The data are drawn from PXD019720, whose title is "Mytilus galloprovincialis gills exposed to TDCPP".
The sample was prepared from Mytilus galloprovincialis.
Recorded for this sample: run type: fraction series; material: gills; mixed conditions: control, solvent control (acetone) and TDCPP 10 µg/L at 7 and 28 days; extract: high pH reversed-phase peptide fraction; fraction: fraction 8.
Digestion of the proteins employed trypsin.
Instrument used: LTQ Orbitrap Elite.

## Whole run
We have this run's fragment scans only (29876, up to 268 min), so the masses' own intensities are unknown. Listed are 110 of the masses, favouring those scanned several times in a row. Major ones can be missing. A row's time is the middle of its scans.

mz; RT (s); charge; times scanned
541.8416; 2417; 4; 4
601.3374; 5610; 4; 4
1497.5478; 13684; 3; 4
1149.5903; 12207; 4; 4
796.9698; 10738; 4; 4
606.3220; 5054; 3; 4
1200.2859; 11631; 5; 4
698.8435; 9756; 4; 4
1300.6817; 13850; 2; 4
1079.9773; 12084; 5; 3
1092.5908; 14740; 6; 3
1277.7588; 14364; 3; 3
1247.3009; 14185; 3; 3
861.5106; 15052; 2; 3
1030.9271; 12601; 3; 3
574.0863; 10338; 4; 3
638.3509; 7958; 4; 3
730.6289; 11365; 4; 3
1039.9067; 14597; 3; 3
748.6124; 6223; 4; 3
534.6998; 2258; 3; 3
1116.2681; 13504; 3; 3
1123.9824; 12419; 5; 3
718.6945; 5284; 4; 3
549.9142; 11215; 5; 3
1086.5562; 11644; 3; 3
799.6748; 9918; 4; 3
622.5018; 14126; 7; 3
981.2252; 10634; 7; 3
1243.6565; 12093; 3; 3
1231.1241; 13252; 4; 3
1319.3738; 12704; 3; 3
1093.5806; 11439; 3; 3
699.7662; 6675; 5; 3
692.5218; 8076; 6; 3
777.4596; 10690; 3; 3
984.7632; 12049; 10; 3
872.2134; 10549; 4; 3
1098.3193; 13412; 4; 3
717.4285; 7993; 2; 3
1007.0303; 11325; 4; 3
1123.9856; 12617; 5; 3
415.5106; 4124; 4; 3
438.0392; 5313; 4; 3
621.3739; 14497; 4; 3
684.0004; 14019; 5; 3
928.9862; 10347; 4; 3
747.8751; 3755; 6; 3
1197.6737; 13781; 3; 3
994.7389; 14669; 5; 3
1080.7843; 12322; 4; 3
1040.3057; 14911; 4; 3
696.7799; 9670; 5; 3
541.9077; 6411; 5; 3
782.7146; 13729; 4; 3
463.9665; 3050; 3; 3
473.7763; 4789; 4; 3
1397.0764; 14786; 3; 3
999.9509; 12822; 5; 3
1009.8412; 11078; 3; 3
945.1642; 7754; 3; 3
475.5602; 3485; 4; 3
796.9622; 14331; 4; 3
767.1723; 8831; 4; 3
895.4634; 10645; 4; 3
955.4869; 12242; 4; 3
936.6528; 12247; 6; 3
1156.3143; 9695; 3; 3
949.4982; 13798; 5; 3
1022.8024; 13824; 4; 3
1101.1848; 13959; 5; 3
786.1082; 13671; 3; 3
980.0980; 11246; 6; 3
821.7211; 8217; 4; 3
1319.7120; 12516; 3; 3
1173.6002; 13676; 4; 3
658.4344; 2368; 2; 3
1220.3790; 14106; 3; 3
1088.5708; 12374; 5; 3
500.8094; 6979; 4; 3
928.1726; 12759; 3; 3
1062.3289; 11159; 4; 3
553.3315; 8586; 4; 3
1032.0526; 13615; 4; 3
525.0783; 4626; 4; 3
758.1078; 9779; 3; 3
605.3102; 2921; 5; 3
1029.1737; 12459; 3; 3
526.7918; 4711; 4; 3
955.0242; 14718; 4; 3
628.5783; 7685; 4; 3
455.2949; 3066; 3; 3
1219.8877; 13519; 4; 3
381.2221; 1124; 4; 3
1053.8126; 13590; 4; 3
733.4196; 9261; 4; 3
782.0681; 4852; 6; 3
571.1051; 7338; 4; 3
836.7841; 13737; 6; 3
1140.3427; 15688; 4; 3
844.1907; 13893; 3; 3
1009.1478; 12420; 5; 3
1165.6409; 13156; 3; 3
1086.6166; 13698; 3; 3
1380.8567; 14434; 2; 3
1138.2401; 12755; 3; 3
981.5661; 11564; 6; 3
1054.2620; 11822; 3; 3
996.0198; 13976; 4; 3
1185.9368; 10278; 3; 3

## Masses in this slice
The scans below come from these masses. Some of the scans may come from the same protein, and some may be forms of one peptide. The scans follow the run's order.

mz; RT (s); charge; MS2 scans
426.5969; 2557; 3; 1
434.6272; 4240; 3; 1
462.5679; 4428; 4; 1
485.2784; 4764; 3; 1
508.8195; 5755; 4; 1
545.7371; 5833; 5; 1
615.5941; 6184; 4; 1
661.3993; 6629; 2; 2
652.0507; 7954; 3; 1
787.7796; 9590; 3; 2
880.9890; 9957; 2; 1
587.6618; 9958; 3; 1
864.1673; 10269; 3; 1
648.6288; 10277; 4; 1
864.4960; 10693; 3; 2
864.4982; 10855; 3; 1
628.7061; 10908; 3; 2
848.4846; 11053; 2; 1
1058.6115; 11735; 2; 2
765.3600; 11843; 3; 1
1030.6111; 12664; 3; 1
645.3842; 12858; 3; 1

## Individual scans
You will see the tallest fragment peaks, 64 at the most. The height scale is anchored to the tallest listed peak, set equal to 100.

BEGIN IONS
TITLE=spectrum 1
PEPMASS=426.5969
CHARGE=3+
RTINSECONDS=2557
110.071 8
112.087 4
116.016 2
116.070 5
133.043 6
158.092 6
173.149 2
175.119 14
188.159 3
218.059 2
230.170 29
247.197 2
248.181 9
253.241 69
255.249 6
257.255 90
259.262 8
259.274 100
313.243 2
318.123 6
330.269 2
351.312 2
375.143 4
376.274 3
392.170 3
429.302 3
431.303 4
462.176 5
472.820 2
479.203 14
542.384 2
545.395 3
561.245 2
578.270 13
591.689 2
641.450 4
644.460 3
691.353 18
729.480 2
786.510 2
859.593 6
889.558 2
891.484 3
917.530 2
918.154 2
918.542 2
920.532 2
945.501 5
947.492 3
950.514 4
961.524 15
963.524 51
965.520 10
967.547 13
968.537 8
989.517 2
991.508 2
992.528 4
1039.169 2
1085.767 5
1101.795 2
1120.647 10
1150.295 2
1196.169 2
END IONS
Peaks accounted for: 175.119 = y_1 +R | 392.170 = y_3 +GC(cam) | 479.203 = y_4 +S | 578.270 = y_5 +V | 691.353 = y_6 +L | 158.092 = y_1-NH3 | 318.123 = y_2-NH3 | 375.143 = y_3-NH3 | 462.176 = y_4-NH3 | 561.245 = y_5-NH3 | 112.087 = imm R-NH3 | 133.043 = imm C(cam) | 230.170 = intact tag
Putative IDs:
  (tmt)-K(tmt)LVSGC(cam)R, probability 0.90

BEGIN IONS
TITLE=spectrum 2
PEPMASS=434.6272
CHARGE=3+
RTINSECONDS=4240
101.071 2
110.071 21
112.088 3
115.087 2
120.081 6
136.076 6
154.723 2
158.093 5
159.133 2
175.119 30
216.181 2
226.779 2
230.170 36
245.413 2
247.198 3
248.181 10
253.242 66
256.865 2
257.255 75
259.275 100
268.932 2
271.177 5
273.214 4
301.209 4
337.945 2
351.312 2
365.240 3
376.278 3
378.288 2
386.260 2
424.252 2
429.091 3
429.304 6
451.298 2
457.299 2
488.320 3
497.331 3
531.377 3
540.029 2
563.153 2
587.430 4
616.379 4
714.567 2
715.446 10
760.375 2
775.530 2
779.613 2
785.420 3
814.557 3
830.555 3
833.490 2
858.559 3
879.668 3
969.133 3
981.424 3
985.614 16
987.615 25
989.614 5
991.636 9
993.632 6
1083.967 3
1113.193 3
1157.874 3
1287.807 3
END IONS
Peaks accounted for: 175.119 = y_1 +R | 488.320 = y_4 +SIL | 616.379 = y_5 +Q | 715.446 = y_6 +V | 587.430 = b_1 +(tmt)-K(tmt) | 814.557 = b_3 +VQ | 451.298 = b_4^2 +S | 158.093 = y_1-NH3 | 271.177 = y_2-NH3 | 101.071 = imm Q | 112.088 = imm R-NH3 | 230.170 = intact tag
Putative IDs:
  (tmt)-K(tmt)VQSILR, probability 0.85

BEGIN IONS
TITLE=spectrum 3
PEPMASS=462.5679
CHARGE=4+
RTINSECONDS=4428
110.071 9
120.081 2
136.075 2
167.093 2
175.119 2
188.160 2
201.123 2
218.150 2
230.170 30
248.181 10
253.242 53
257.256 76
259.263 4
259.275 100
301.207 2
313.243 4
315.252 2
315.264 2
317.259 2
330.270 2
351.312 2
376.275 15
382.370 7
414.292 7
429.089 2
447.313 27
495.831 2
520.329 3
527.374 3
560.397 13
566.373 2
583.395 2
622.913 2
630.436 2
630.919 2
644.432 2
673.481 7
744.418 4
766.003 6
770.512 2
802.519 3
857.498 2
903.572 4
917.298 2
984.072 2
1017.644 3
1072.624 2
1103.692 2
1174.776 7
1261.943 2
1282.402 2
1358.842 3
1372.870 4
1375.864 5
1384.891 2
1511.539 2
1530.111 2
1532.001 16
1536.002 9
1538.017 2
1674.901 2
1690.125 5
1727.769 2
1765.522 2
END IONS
Peaks accounted for: 376.275 = y_1 +K(tmt) | 447.313 = y_2 +A | 560.397 = y_3 +I | 673.481 = y_4 +L | 802.519 = y_5 +E | 903.572 = y_6 +T | 630.919 = y_7^2 +K(tmt) | 1174.776 = b_4 | 644.432 = b_5^2 +L | 230.170 = intact tag
Putative IDs:
  (tmt)-K(tmt)K(tmt)TELIAK(tmt), probability 0.99

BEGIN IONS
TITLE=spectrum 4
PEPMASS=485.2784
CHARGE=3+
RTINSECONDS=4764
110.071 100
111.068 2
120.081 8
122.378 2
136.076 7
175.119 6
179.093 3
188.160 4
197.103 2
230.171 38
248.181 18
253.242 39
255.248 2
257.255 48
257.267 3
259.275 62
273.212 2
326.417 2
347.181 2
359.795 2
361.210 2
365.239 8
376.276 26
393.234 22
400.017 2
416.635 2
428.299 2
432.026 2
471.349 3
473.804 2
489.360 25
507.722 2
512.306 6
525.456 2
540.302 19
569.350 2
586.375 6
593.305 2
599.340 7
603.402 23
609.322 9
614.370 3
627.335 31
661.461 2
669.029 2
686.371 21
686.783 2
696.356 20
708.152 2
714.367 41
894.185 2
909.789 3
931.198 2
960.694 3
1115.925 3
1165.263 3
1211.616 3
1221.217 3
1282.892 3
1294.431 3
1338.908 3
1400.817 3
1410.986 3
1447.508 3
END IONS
Peaks accounted for: 376.276 = y_1 +K(tmt) | 489.360 = y_2 +L | 603.402 = y_3 +N | 393.234 = b_1 +(tmt)-Y | 540.302 = b_2 +F | 627.335 = b_3 +S | 714.367 = b_4 +S | 471.349 = y_2-H2O | 586.375 = y_3-NH3 | 609.322 = b_3-H2O | 696.356 = b_4-H2O | 365.239 = a_1 | 512.306 = a_2 | 599.340 = a_3 | 686.371 = a_4 | 110.071 = imm H | 120.081 = imm F | 136.076 = imm Y | 230.171 = intact tag
Putative IDs:
  (tmt)-YFSSHNLK(tmt), probability 0.99

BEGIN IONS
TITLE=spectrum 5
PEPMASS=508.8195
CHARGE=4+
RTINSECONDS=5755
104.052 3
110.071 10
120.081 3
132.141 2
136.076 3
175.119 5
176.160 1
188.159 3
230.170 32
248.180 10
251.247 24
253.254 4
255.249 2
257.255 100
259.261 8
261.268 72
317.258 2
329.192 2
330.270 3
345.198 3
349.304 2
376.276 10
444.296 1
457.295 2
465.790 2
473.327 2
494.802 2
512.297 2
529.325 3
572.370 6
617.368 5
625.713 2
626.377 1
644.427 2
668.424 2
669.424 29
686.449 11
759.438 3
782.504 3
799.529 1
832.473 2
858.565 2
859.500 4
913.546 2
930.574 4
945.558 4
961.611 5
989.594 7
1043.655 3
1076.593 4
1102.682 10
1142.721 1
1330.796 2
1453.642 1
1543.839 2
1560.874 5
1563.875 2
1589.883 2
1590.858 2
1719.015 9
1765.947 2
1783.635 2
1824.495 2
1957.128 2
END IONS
Peaks accounted for: 376.276 = y_1 +K(tmt) | 686.449 = y_4 +PGR | 799.529 = y_5 +I | 930.574 = y_6 +M | 465.790 = y_6^2 | 1043.655 = y_7 +I | 1142.721 = y_8 +V | 1330.796 = y_10 +TS | 345.198 = b_1 +(tmt)-D | 989.594 = b_5 | 1102.682 = b_6 +I | 617.368 = b_7^2 +M | 572.370 = y_3-NH3 | 669.424 = y_4-NH3 | 782.504 = y_5-NH3 | 913.546 = y_6-NH3 | 961.611 = a_5 | 104.052 = imm M | 230.170 = intact tag
Putative IDs:
  (tmt)-DK(tmt)TSVIMIPGRK(tmt), probability 0.99

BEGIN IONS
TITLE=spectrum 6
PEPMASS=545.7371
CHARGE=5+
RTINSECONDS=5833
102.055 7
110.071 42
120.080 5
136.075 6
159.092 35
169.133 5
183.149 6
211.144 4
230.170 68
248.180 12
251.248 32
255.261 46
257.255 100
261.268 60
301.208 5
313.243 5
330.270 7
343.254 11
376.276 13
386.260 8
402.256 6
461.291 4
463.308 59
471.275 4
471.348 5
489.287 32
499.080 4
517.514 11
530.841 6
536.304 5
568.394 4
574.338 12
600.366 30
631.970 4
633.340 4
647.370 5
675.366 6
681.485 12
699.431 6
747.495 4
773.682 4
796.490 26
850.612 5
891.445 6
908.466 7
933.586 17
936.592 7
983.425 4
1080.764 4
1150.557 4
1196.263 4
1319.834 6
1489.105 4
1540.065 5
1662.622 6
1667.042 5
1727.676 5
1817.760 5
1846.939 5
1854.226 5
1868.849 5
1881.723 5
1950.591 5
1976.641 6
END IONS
Peaks accounted for: 376.276 = y_1 +K(tmt) | 463.308 = y_2 +S | 600.366 = y_3 +H | 699.431 = y_4 +V | 796.490 = y_5 +P | 301.208 = b_1 +(tmt)-A | 402.256 = b_2 +T | 489.287 = b_3 +S | 675.366 = b_4 +W | 891.445 = b_6 +SE | 471.275 = b_3-H2O | 461.291 = a_3 | 647.370 = a_4 | 574.338 = SEK(tmt) internal | 681.485 = K(tmt)PIL internal | 102.055 = imm E | 110.071 = imm H | 159.092 = imm W | 230.170 = intact tag
Putative IDs:
  (tmt)-ATSWSEK(tmt)PILK(tmt)PVHSK(tmt), probability 0.99

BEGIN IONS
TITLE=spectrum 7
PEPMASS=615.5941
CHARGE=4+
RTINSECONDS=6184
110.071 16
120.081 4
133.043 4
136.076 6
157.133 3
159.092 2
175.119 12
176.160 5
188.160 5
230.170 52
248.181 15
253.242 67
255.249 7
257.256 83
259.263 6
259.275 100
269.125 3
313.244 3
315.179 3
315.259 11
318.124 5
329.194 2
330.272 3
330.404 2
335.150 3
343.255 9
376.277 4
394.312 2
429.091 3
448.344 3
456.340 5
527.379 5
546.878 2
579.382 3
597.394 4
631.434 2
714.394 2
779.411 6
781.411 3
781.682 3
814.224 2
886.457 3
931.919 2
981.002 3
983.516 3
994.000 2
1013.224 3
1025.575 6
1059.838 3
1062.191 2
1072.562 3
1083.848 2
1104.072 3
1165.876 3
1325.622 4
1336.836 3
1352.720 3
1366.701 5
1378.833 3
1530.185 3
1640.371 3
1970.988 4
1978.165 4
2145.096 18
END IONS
Peaks accounted for: 175.119 = y_1 +R | 335.150 = y_2 +C(cam) | 343.255 = b_1 +(tmt)-I | 456.340 = b_2 +L | 527.379 = b_3 +A | 318.124 = y_2-NH3 | 994.000 = y_12-NH3^2 | 315.259 = a_1 | 133.043 = imm C(cam) | 136.076 = imm Y | 230.170 = intact tag
Putative IDs:
  (tmt)-ILASK(tmt)YNC(cam)DK(tmt)MIC(cam)R, probability 0.90

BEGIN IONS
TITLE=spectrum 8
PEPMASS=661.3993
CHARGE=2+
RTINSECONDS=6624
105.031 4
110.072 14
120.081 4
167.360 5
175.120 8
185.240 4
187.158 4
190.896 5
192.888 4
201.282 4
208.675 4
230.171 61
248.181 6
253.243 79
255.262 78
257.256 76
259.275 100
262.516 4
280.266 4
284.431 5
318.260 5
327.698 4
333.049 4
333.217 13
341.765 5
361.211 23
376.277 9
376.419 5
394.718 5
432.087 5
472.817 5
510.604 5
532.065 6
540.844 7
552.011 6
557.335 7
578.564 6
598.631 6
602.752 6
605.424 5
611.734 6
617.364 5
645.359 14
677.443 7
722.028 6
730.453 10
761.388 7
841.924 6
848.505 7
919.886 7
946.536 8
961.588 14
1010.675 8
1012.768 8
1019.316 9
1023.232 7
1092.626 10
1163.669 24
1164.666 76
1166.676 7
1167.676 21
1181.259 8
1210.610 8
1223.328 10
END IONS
Peaks accounted for: 376.277 = y_1 +K(tmt) | 677.443 = y_4 +LST | 848.505 = y_6 +GN | 961.588 = y_7 +L | 361.211 = b_1 +(tmt)-M | 645.359 = b_4 +LGN | 946.536 = b_7 +LST | 333.217 = a_1 | 617.364 = a_4 | 230.171 = intact tag
Putative IDs:
  (tmt)-MLGNLSTK(tmt), probability 0.90

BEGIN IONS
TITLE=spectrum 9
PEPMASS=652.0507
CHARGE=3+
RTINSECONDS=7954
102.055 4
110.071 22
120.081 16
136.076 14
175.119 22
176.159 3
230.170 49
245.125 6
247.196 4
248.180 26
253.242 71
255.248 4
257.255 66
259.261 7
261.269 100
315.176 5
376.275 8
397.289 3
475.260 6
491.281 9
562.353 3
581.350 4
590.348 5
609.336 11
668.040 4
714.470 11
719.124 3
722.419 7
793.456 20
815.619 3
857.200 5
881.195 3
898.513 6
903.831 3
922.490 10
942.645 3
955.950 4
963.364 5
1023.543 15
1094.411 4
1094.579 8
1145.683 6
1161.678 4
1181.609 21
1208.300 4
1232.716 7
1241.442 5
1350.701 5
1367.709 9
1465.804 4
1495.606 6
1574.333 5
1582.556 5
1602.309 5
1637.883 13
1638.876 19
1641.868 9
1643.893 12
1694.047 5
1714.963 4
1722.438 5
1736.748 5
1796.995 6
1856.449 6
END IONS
Peaks accounted for: 175.119 = y_1 +R | 609.336 = y_5 | 722.419 = y_6 +L | 793.456 = y_7 +A | 922.490 = y_8 +E | 1023.543 = y_9 +T | 1094.579 = y_10 +A | 1181.609 = y_11 +S | 1367.709 = y_13 +SV | 1161.678 = b_7 | 581.350 = b_7^2 | 1232.716 = b_8 +A | 245.125 = y_2-NH3 | 1350.701 = y_13-NH3 | 102.055 = imm E | 120.081 = imm F | 230.170 = intact tag
Putative IDs:
  (tmt)-K(tmt)SVSATEALFSLSR, probability 0.99

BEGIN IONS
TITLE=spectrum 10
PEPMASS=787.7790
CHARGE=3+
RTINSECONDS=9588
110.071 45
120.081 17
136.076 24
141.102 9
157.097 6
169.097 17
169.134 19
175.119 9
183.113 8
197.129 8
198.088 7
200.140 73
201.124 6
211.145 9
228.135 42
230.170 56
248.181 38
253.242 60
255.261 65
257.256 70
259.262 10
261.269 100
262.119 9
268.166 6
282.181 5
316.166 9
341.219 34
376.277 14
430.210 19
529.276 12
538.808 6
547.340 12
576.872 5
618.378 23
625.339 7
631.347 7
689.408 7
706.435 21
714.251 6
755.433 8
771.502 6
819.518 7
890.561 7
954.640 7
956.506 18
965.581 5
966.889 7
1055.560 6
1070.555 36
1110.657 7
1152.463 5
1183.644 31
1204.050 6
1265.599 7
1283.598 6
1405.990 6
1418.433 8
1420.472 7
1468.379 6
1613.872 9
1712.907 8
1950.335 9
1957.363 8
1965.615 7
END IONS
Peaks accounted for: 376.277 = y_1 +K(tmt) | 547.340 = y_3 +GN | 618.378 = y_4 +A | 755.433 = y_5 +H | 956.506 = y_8 +GGS | 1070.555 = y_9 +N | 1183.644 = y_10 +I | 228.135 = b_2 +NL | 341.219 = b_3 +I | 965.581 = b_9 | 200.140 = a_2 | 268.166 = VPA internal | 316.166 = PAF internal | 430.210 = PAFN internal | 529.276 = PAFNV internal | 110.071 = imm H | 120.081 = imm F | 230.170 = intact tag
Putative IDs:
  NLILPVPAFNVINGGSHAGNK(tmt), probability 0.99

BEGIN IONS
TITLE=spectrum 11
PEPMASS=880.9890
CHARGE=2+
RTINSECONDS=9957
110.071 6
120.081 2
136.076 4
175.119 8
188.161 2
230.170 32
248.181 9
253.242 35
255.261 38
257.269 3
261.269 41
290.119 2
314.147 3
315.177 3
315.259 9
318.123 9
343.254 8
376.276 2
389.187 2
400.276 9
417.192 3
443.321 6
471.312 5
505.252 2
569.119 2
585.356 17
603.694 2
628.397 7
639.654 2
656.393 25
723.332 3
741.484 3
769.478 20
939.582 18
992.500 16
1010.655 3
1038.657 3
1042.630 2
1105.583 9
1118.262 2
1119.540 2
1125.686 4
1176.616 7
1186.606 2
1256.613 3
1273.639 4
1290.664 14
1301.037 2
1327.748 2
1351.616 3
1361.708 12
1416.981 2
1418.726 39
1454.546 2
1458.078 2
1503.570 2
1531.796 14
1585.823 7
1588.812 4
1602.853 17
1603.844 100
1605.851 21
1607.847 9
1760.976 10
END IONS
Peaks accounted for: 175.119 = y_1 +R | 505.252 = y_4 +AVC(cam) | 723.332 = y_6 +SM | 992.500 = y_9 +LGV | 1105.583 = y_10 +I | 1176.616 = y_11 +A | 1290.664 = y_12 +N | 1361.708 = y_13 +A | 1418.726 = y_14 +G | 343.254 = b_1 +(tmt)-L | 400.276 = b_2 +G | 471.312 = b_3 +A | 585.356 = b_4 +N | 656.393 = b_5 +A | 769.478 = b_6 +I | 939.582 = b_8 +LG | 1038.657 = b_9 +V | 1125.686 = b_10 +S | 1327.748 = b_12 +MA | 318.123 = y_2-NH3 | 417.192 = y_3-NH3 | 1273.639 = y_12-NH3 | 315.259 = a_1 | 443.321 = a_3 | 628.397 = a_5 | 741.484 = a_6 | 1010.655 = a_9 | 1760.976 = precursor | 290.119 = SMA internal | 314.147 = GANA internal | 389.187 = VSMA internal | 230.170 = intact tag
Putative IDs:
  (tmt)-LGANAILGVSMAVC(cam)R, probability 0.99

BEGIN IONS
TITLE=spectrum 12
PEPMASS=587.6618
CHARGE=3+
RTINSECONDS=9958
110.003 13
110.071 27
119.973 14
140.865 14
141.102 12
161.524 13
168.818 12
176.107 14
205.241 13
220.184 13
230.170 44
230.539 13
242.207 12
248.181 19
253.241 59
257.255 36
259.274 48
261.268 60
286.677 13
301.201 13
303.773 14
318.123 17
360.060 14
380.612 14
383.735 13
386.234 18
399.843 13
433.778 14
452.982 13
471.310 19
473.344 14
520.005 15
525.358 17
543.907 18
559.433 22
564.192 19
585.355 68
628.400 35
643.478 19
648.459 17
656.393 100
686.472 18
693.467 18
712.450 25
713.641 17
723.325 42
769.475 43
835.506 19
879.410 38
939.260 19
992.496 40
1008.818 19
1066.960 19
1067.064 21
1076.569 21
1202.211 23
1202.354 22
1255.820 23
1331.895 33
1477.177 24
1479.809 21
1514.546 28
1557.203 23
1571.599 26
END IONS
Same neutral mass as scan 11, at another charge and at about the same time. The peaks in common include that scan's b_3, b_4, b_5, b_6, y_6 and y_9.
Peaks accounted for: 723.325 = y_6 | 879.410 = y_8 +GV | 992.496 = y_9 +L | 471.310 = b_3 +(tmt)-LGA | 585.355 = b_4 +N | 656.393 = b_5 +A | 769.475 = b_6 +I | 318.123 = y_2-NH3 | 628.400 = a_5 | 230.170 = intact tag
Putative IDs:
  (tmt)-LGANAILGVSMAVC(cam)R, probability 0.90

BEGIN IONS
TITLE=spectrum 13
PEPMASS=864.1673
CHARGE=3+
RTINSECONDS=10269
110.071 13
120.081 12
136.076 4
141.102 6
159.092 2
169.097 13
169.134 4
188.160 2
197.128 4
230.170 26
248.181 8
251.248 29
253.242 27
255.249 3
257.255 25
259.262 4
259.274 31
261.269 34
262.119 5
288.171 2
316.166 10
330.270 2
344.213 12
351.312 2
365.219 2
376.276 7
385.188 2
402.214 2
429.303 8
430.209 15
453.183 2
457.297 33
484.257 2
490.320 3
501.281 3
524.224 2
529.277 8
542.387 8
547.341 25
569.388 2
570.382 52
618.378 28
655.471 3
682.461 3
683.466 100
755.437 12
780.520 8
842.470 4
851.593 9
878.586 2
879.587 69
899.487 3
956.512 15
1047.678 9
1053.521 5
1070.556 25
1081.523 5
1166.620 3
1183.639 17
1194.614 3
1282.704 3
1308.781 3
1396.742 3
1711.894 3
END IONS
Relative to scan 10, the neutral mass is about 229.16 Da heavier. Recurring here: that scan's y_1, y_3, y_4, y_5, y_8, y_9 and y_10. Moved by the same mass: that scan's b_2 to 457.297, b_3 to 570.382.
Peaks accounted for: 376.276 = y_1 +K(tmt) | 490.320 = y_2 +N | 547.341 = y_3 +G | 618.378 = y_4 +A | 755.437 = y_5 +H | 842.470 = y_6 +S | 899.487 = y_7 +G | 956.512 = y_8 +G | 1070.556 = y_9 +N | 1183.639 = y_10 +I | 1282.704 = y_11 +V | 1396.742 = y_12 +N | 1711.894 = y_15 +PAF | 344.213 = b_1 +(tmt)-N | 457.297 = b_2 +L | 570.382 = b_3 +I | 683.466 = b_4 +L | 780.520 = b_5 +P | 879.587 = b_6 +V | 1047.678 = b_8 +PA | 1308.781 = b_10 +FN | 1053.521 = y_9-NH3 | 1166.620 = y_10-NH3 | 429.303 = a_2 | 542.387 = a_3 | 655.471 = a_4 | 851.593 = a_6 | 141.102 = PA-CO internal | 169.097 = PA internal | 169.134 = PV-CO internal | 197.128 = PV internal | 262.119 = FN internal | 316.166 = PAF internal | 365.219 = PVPA internal | 430.209 = PAFN internal | 529.277 = PAFNV internal | 110.071 = imm H | 120.081 = imm F | 230.170 = intact tag
Putative IDs:
  (tmt)-NLILPVPAFNVINGGSHAGNK(tmt), probability 0.99

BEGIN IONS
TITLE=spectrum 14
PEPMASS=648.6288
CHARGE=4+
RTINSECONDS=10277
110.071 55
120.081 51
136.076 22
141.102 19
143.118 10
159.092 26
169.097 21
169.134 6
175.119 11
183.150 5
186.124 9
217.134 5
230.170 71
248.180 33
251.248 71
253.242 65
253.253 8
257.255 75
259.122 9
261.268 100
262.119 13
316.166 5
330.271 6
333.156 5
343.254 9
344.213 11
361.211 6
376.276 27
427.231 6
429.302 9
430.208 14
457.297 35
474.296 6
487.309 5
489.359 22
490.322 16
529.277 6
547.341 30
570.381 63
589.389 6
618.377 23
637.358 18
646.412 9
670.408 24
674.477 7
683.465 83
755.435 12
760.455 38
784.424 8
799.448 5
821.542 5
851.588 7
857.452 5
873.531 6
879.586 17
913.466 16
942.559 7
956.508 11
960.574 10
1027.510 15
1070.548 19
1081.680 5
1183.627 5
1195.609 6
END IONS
Peaks accounted for: 376.276 = y_1 +K(tmt) | 490.322 = y_2 +N | 547.341 = y_3 +G | 618.377 = y_4 +A | 755.435 = y_5 +H | 956.508 = y_8 +GGS | 1070.548 = y_9 +N | 1183.627 = y_10 +I | 344.213 = b_1 +(tmt)-N | 457.297 = b_2 +L | 570.381 = b_3 +I | 683.465 = b_4 +L | 879.586 = b_6 +PV | 429.302 = a_2 | 851.588 = a_6 | 316.166 = PAF internal | 333.156 = AFN internal | 430.208 = PAFN internal | 529.277 = PAFNV internal | 110.071 = imm H | 120.081 = imm F | 230.170 = intact tag
Putative IDs:
  (tmt)-NLILPVPAFNVINGGSHAGNK(tmt) isolated at M+1, probability 0.99

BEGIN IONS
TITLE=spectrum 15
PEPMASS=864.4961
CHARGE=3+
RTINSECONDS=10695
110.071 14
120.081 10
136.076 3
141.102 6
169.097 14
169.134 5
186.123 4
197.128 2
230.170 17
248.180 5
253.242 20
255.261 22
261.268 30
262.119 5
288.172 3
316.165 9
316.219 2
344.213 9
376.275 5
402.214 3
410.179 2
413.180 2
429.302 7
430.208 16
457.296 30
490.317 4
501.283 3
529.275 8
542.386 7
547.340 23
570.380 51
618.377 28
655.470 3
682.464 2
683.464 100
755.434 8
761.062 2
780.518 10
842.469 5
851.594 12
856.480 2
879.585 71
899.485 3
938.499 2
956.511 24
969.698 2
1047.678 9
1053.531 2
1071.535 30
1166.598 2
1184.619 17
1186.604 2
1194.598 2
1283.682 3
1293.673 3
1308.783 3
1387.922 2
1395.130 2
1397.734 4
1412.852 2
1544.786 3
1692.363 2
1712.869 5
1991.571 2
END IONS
Compared with scan 13, this peptide measures about 0.99 Da heavier. The peaks in common include that scan's y_1, y_2, y_3, y_4, y_5, y_6, y_7 and y_8. Shifted by that mass: scan 13's y_9 to 1071.535, y_10 to 1184.619, y_11 to 1283.682, y_12 to 1397.734.
Peaks accounted for: 376.275 = y_1 +K(tmt) | 490.317 = y_2 +N | 547.340 = y_3 +G | 618.377 = y_4 +A | 755.434 = y_5 +H | 842.469 = y_6 +S | 899.485 = y_7 +G | 956.511 = y_8 +G | 1071.535 = y_9 +N(deam) | 1184.619 = y_10 +I | 1283.682 = y_11 +V | 1397.734 = y_12 +N | 1544.786 = y_13 +F | 344.213 = b_1 +(tmt)-N | 457.296 = b_2 +L | 570.380 = b_3 +I | 683.464 = b_4 +L | 780.518 = b_5 +P | 879.585 = b_6 +V | 1047.678 = b_8 +PA | 1308.783 = b_10 +FN | 938.499 = y_8-H2O | 1053.531 = y_9-H2O | 316.219 = a_1 | 429.302 = a_2 | 542.386 = a_3 | 655.470 = a_4 | 851.594 = a_6 | 141.102 = PA-CO internal | 169.097 = PA internal | 169.134 = PV-CO internal | 197.128 = PV internal | 262.119 = FN internal | 316.165 = PAF internal | 430.208 = PAFN internal | 529.275 = PAFNV internal | 110.071 = imm H | 120.081 = imm F | 230.170 = intact tag
Putative IDs:
  (tmt)-NLILPVPAFNVIN(deam)GGSHAGNK(tmt), probability 0.99

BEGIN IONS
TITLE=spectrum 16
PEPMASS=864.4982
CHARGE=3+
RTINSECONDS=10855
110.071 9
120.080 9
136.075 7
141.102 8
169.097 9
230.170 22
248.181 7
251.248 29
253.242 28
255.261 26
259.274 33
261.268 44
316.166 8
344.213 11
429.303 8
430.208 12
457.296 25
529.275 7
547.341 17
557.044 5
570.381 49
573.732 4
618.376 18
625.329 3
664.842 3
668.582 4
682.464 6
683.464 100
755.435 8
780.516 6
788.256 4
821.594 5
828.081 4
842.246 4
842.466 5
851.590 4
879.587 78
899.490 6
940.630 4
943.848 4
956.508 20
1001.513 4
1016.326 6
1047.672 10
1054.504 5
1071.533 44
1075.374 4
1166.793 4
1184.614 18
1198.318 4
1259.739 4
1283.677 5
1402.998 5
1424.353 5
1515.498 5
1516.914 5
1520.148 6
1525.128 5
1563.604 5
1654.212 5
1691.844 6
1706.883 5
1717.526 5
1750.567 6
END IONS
The same precursor as scan 15, but 3 min later. Recurring here: scan 15's y_4, y_5, y_6, y_7, y_8, y_9, y_10 and y_11.
Peaks accounted for: 547.341 = y_3 +GNK(tmt) | 618.376 = y_4 +A | 755.435 = y_5 +H | 842.466 = y_6 +S | 899.490 = y_7 +G | 956.508 = y_8 +G | 1071.533 = y_9 +N(deam) | 1184.614 = y_10 +I | 1283.677 = y_11 +V | 344.213 = b_1 +(tmt)-N | 457.296 = b_2 +L | 570.381 = b_3 +I | 683.464 = b_4 +L | 780.516 = b_5 +P | 879.587 = b_6 +V | 1047.672 = b_8 +PA | 1054.504 = y_9-NH3 | 429.303 = a_2 | 851.590 = a_6 | 141.102 = PA-CO internal | 169.097 = PA internal | 316.166 = PAF internal | 430.208 = PAFN internal | 529.275 = PAFNV internal | 110.071 = imm H | 120.080 = imm F | 230.170 = intact tag
Putative IDs:
  (tmt)-NLILPVPAFNVIN(deam)GGSHAGNK(tmt), probability 0.99

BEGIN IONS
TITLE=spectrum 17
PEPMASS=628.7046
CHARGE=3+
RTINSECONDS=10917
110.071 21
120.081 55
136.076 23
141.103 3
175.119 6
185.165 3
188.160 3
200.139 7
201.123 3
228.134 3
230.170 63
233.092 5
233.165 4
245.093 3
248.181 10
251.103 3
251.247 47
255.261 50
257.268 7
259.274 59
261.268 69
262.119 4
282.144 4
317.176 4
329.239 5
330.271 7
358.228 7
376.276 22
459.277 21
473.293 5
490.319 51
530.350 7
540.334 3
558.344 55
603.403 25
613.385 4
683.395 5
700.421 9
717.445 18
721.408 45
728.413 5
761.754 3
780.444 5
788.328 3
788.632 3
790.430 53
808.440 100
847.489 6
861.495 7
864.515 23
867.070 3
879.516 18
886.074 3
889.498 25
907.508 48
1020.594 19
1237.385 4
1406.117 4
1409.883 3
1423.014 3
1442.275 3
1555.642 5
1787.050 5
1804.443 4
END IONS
Peaks accounted for: 376.276 = y_1 +K(tmt) | 490.319 = y_2 +N | 603.403 = y_3 +L | 717.445 = y_4 +N | 864.515 = y_5 +F | 358.228 = b_1 +(tmt)-Q | 459.277 = b_2 +T | 558.344 = b_3 +V | 721.408 = b_4 +Y | 808.440 = b_5 +S | 907.508 = b_6 +V | 1020.594 = b_7 +L | 473.293 = y_2-NH3 | 700.421 = y_4-NH3 | 847.489 = y_5-NH3 | 540.334 = b_3-H2O | 790.430 = b_5-H2O | 889.498 = b_6-H2O | 530.350 = a_3 | 780.444 = a_5 | 879.516 = a_6 | 200.139 = NL-CO internal | 201.123 = TV internal | 228.134 = NL internal | 233.092 = YS-H2O internal | 251.103 = YS internal | 262.119 = FN internal | 120.081 = imm F | 136.076 = imm Y | 230.170 = intact tag
Putative IDs:
  (tmt)-QTVYSVLFNLNK(tmt), probability 0.99

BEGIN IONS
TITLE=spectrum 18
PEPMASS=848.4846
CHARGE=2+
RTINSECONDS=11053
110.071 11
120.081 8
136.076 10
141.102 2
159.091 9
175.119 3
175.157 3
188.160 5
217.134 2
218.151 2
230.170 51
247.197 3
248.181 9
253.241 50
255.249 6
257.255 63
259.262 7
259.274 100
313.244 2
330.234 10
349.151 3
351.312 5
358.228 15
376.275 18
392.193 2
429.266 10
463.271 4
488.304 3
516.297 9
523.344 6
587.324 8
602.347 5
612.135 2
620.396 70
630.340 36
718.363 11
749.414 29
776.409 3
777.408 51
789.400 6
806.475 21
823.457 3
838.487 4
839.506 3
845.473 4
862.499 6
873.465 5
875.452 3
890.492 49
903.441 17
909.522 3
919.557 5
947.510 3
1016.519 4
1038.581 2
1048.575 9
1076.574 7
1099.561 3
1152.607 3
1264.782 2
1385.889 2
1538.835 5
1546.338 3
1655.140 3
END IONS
Peaks accounted for: 376.275 = y_1 +K(tmt) | 523.344 = y_2 +F | 620.396 = y_3 +P | 806.475 = y_4 +W | 919.557 = y_5 +L | 358.228 = b_1 +(tmt)-Q | 429.266 = b_2 +A | 516.297 = b_3 +S | 630.340 = b_4 +N | 777.408 = b_5 +F | 890.492 = b_6 +L | 1076.574 = b_7 +W | 873.465 = b_6-NH3 | 330.234 = a_1 | 488.304 = a_3 | 602.347 = a_4 | 749.414 = a_5 | 862.499 = a_6 | 1048.575 = a_7 | 349.151 = SNF internal | 120.081 = imm F | 159.091 = imm W | 230.170 = intact tag
Putative IDs:
  (tmt)-QASNFLWPFK(tmt), probability 0.99

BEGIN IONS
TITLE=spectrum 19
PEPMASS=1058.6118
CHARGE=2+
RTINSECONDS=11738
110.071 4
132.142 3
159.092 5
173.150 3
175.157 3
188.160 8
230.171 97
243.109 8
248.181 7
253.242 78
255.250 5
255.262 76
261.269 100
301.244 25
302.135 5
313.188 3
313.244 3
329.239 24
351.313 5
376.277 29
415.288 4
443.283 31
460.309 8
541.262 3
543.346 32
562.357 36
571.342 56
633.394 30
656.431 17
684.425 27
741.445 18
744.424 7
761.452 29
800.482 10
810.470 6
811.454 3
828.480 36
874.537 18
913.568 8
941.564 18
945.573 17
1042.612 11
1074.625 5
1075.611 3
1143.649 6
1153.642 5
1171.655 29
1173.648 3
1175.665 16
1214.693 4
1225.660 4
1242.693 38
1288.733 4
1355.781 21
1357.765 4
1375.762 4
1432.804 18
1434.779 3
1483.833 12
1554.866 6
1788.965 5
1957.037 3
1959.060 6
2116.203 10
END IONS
Peaks accounted for: 376.277 = y_1 +K(tmt) | 562.357 = y_2 +W | 633.394 = y_3 +A | 761.452 = y_4 +Q | 874.537 = y_5 +I | 945.573 = y_6 +A | 1074.625 = y_7 +E | 1175.665 = y_8 +T | 1432.804 = y_11 +GSI | 329.239 = b_1 +(tmt)-V | 443.283 = b_2 +N | 571.342 = b_3 +Q | 684.425 = b_4 +I | 741.445 = b_5 +G | 828.480 = b_6 +S | 941.564 = b_7 +I | 1042.612 = b_8 +T | 1171.655 = b_9 +E | 1242.693 = b_10 +A | 1355.781 = b_11 +I | 1483.833 = b_12 +Q | 1554.866 = b_13 +A | 744.424 = y_4-NH3 | 1357.765 = y_10-H2O | 810.470 = b_6-H2O | 811.454 = b_6-NH3 | 1153.642 = b_9-H2O | 1225.660 = b_10-NH3 | 301.244 = a_1 | 415.288 = a_2 | 543.346 = a_3 | 656.431 = a_4 | 800.482 = a_6 | 913.568 = a_7 | 1214.693 = a_10 | 243.109 = NQ internal | 302.135 = TEA internal | 313.188 = AIQ internal | 159.092 = imm W | 230.171 = intact tag
Putative IDs:
  (tmt)-VNQIGSITEAIQAWK(tmt), probability 0.99

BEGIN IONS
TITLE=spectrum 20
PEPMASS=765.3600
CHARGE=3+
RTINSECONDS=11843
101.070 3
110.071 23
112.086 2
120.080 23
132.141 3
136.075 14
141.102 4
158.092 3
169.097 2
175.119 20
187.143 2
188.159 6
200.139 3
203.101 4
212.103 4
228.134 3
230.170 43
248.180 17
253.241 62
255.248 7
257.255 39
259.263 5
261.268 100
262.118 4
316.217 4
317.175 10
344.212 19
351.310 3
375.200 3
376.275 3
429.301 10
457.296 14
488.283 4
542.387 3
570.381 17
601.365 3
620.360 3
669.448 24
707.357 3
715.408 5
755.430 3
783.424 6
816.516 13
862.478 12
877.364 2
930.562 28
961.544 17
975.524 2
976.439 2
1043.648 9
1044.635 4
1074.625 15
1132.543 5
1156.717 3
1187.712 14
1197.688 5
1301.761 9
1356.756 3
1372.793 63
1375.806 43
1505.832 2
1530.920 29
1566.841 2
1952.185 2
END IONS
Peaks accounted for: 175.119 = y_1 +R | 877.364 = y_7 | 976.439 = y_8 +V | 620.360 = b_4 | 783.424 = b_5 +Y | 1132.543 = b_8 +FSD | 158.092 = y_1-NH3 | 755.430 = a_5 | 101.070 = imm Q | 112.086 = imm R-NH3 | 120.080 = imm F | 136.075 = imm Y | 230.170 = intact tag
Putative IDs:
  (tmt)-LYGGYFSDWVC(cam)GGQWNR, probability 0.90

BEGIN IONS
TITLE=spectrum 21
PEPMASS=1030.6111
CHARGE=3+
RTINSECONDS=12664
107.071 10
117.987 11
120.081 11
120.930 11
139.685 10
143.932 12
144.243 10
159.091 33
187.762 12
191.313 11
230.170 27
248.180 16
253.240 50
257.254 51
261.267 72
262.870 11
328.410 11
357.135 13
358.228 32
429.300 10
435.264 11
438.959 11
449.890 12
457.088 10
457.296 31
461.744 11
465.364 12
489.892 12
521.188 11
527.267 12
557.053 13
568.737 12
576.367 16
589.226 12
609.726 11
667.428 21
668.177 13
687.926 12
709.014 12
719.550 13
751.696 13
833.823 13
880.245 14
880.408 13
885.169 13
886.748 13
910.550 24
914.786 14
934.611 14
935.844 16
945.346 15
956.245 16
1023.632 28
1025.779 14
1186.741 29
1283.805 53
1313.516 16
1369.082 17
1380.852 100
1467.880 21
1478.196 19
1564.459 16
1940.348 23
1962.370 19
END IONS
Peaks accounted for: 1186.741 = y_6 | 1283.805 = y_7 +P | 1380.852 = y_8 +P | 1467.880 = y_9 +S | 358.228 = b_1 +(tmt)-Q | 457.296 = b_2 +V | 667.428 = b_4 +PL | 910.550 = b_7 +VGS | 1023.632 = b_8 +L | 429.300 = a_2 | 159.091 = imm W | 230.170 = intact tag
Putative IDs:
  (tmt)-QVPLVGSLLNWWSPPPK(tmt)DQIK(tmt), probability 0.90

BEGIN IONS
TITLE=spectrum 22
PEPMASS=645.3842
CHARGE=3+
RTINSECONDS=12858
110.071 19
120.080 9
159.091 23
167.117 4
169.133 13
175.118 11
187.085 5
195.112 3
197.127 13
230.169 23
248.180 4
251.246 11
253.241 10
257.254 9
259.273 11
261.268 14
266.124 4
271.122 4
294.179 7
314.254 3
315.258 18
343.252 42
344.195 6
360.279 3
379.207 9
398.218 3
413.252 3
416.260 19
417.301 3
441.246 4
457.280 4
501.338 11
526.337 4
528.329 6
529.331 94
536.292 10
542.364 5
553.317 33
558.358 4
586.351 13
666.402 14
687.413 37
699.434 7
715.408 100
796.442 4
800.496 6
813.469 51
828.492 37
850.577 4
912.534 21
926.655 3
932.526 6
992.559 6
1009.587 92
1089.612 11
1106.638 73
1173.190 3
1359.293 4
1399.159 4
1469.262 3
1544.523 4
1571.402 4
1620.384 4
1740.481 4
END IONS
Peaks accounted for: 175.118 = y_1 +R | 416.260 = y_4 +GAL | 553.317 = y_5 +H | 666.402 = y_6 +L | 813.469 = y_7 +F | 912.534 = y_8 +V | 1009.587 = y_9 +P | 1106.638 = y_10 +P | 796.442 = y_13^2 +WWI | 343.252 = b_1 +(tmt)-I | 529.331 = b_2 +W | 715.408 = b_3 +W | 828.492 = b_4 +I | 536.292 = y_5-NH3 | 992.559 = y_9-NH3 | 1089.612 = y_10-NH3 | 315.258 = a_1 | 501.338 = a_2 | 687.413 = a_3 | 800.496 = a_4 | 167.117 = PP-CO internal | 169.133 = PV-CO internal | 195.112 = PP internal | 197.127 = PV internal | 266.124 = HGA internal | 294.179 = PPV internal | 344.195 = PVF internal | 379.207 = LHGA internal | 398.218 = FLH internal | 441.246 = PPVF internal | 457.280 = PVFL internal | 110.071 = imm H | 120.080 = imm F | 159.091 = imm W | 230.169 = intact tag
Putative IDs:
  (tmt)-IWWIPPVFLHGALR, probability 0.99

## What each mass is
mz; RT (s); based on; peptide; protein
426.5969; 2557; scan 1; (tmt)-K(tmt)LVSGC(cam)R; SCP domain-containing protein (A0A8B6ETA0)
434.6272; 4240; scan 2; (tmt)-K(tmt)VQSILR; Uncharacterized protein (A0A8B6ECQ5)
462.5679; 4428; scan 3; (tmt)-K(tmt)K(tmt)TELIAK(tmt); Uncharacterized protein (A0A8B6ECQ5)
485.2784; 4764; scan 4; (tmt)-YFSSHNLK(tmt); Uncharacterized protein (A0A8B6ECQ5)
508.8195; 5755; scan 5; (tmt)-DK(tmt)TSVIMIPGRK(tmt); Short-chain collagen C4-like (A0A8B6DAM8)
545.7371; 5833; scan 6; (tmt)-ATSWSEK(tmt)PILK(tmt)PVHSK(tmt); Short-chain collagen C4-like (A0A8B6DAM8)
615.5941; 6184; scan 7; (tmt)-ILASK(tmt)YNC(cam)DK(tmt)MIC(cam)R; Ubiquitin-ribosomal protein eL40 fusion protein (A0A8B6FTK5)
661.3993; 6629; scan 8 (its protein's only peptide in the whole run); (tmt)-MLGNLSTK(tmt); C2 domain-containing protein (A0A8B6DMF0) (rests on one peptide)
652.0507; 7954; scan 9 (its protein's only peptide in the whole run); (tmt)-K(tmt)SVSATEALFSLSR; WD repeat and coiled-coil-containing protein (A0A8B6GRE2) (rests on one peptide)
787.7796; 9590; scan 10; NLILPVPAFNVINGGSHAGNK(tmt); Enolase (A0A8B6C2P9)
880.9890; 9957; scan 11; (tmt)-LGANAILGVSMAVC(cam)R; Enolase (A0A8B6C2P9)
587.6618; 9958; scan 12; (tmt)-LGANAILGVSMAVC(cam)R; Enolase (A0A8B6C2P9)
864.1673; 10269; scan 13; (tmt)-NLILPVPAFNVINGGSHAGNK(tmt); Enolase (A0A8B6C2P9)
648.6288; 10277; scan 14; (tmt)-NLILPVPAFNVINGGSHAGNK(tmt) isolated at M+1; Enolase (A0A8B6C2P9)
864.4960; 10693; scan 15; (tmt)-NLILPVPAFNVIN(deam)GGSHAGNK(tmt); Enolase (A0A8B6C2P9)
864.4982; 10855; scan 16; (tmt)-NLILPVPAFNVIN(deam)GGSHAGNK(tmt); Enolase (A0A8B6C2P9)
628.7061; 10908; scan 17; (tmt)-QTVYSVLFNLNK(tmt); Uncharacterized protein (A0A8B6ECQ5)
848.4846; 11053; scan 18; (tmt)-QASNFLWPFK(tmt); Large ribosomal subunit protein uL30 (A0A8B6E6I0)
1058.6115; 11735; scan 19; (tmt)-VNQIGSITEAIQAWK(tmt); Enolase (A0A8B6C2P9)
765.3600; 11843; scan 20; (tmt)-LYGGYFSDWVC(cam)GGQWNR; Uncharacterized protein (A0A8B6ECQ5)
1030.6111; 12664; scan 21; (tmt)-QVPLVGSLLNWWSPPPK(tmt)DQIK(tmt); Pyridoxal-dependent decarboxylase domain-containing protein 1 (A0A8B6GC89)
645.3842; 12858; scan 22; (tmt)-IWWIPPVFLHGALR; Uncharacterized protein (A0A8B6ECQ5)

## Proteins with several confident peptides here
- Scans 2, 3, 4, 17, 20 and 22: 6 peptides of Uncharacterized protein (MGAL_10B060904, A0A8B6ECQ5). These scans cover residues 57-73, 118-124, 136-149, 197-204, 302-309 and 514-525 of its 1080 residues.
- Scans 5 and 6: 2 peptides of Short-chain collagen C4-like (MGAL_10B064882, A0A8B6DAM8). These scans cover residues 146-157 and 197-212 of its 235 residues.
- Scans 10, 11, 12, 13, 14, 15, 16 and 19: 3 peptides of Enolase (MGAL_10B060766, A0A8B6C2P9). These scans cover residues 106-120, 142-162 and 345-359 of its 433 residues.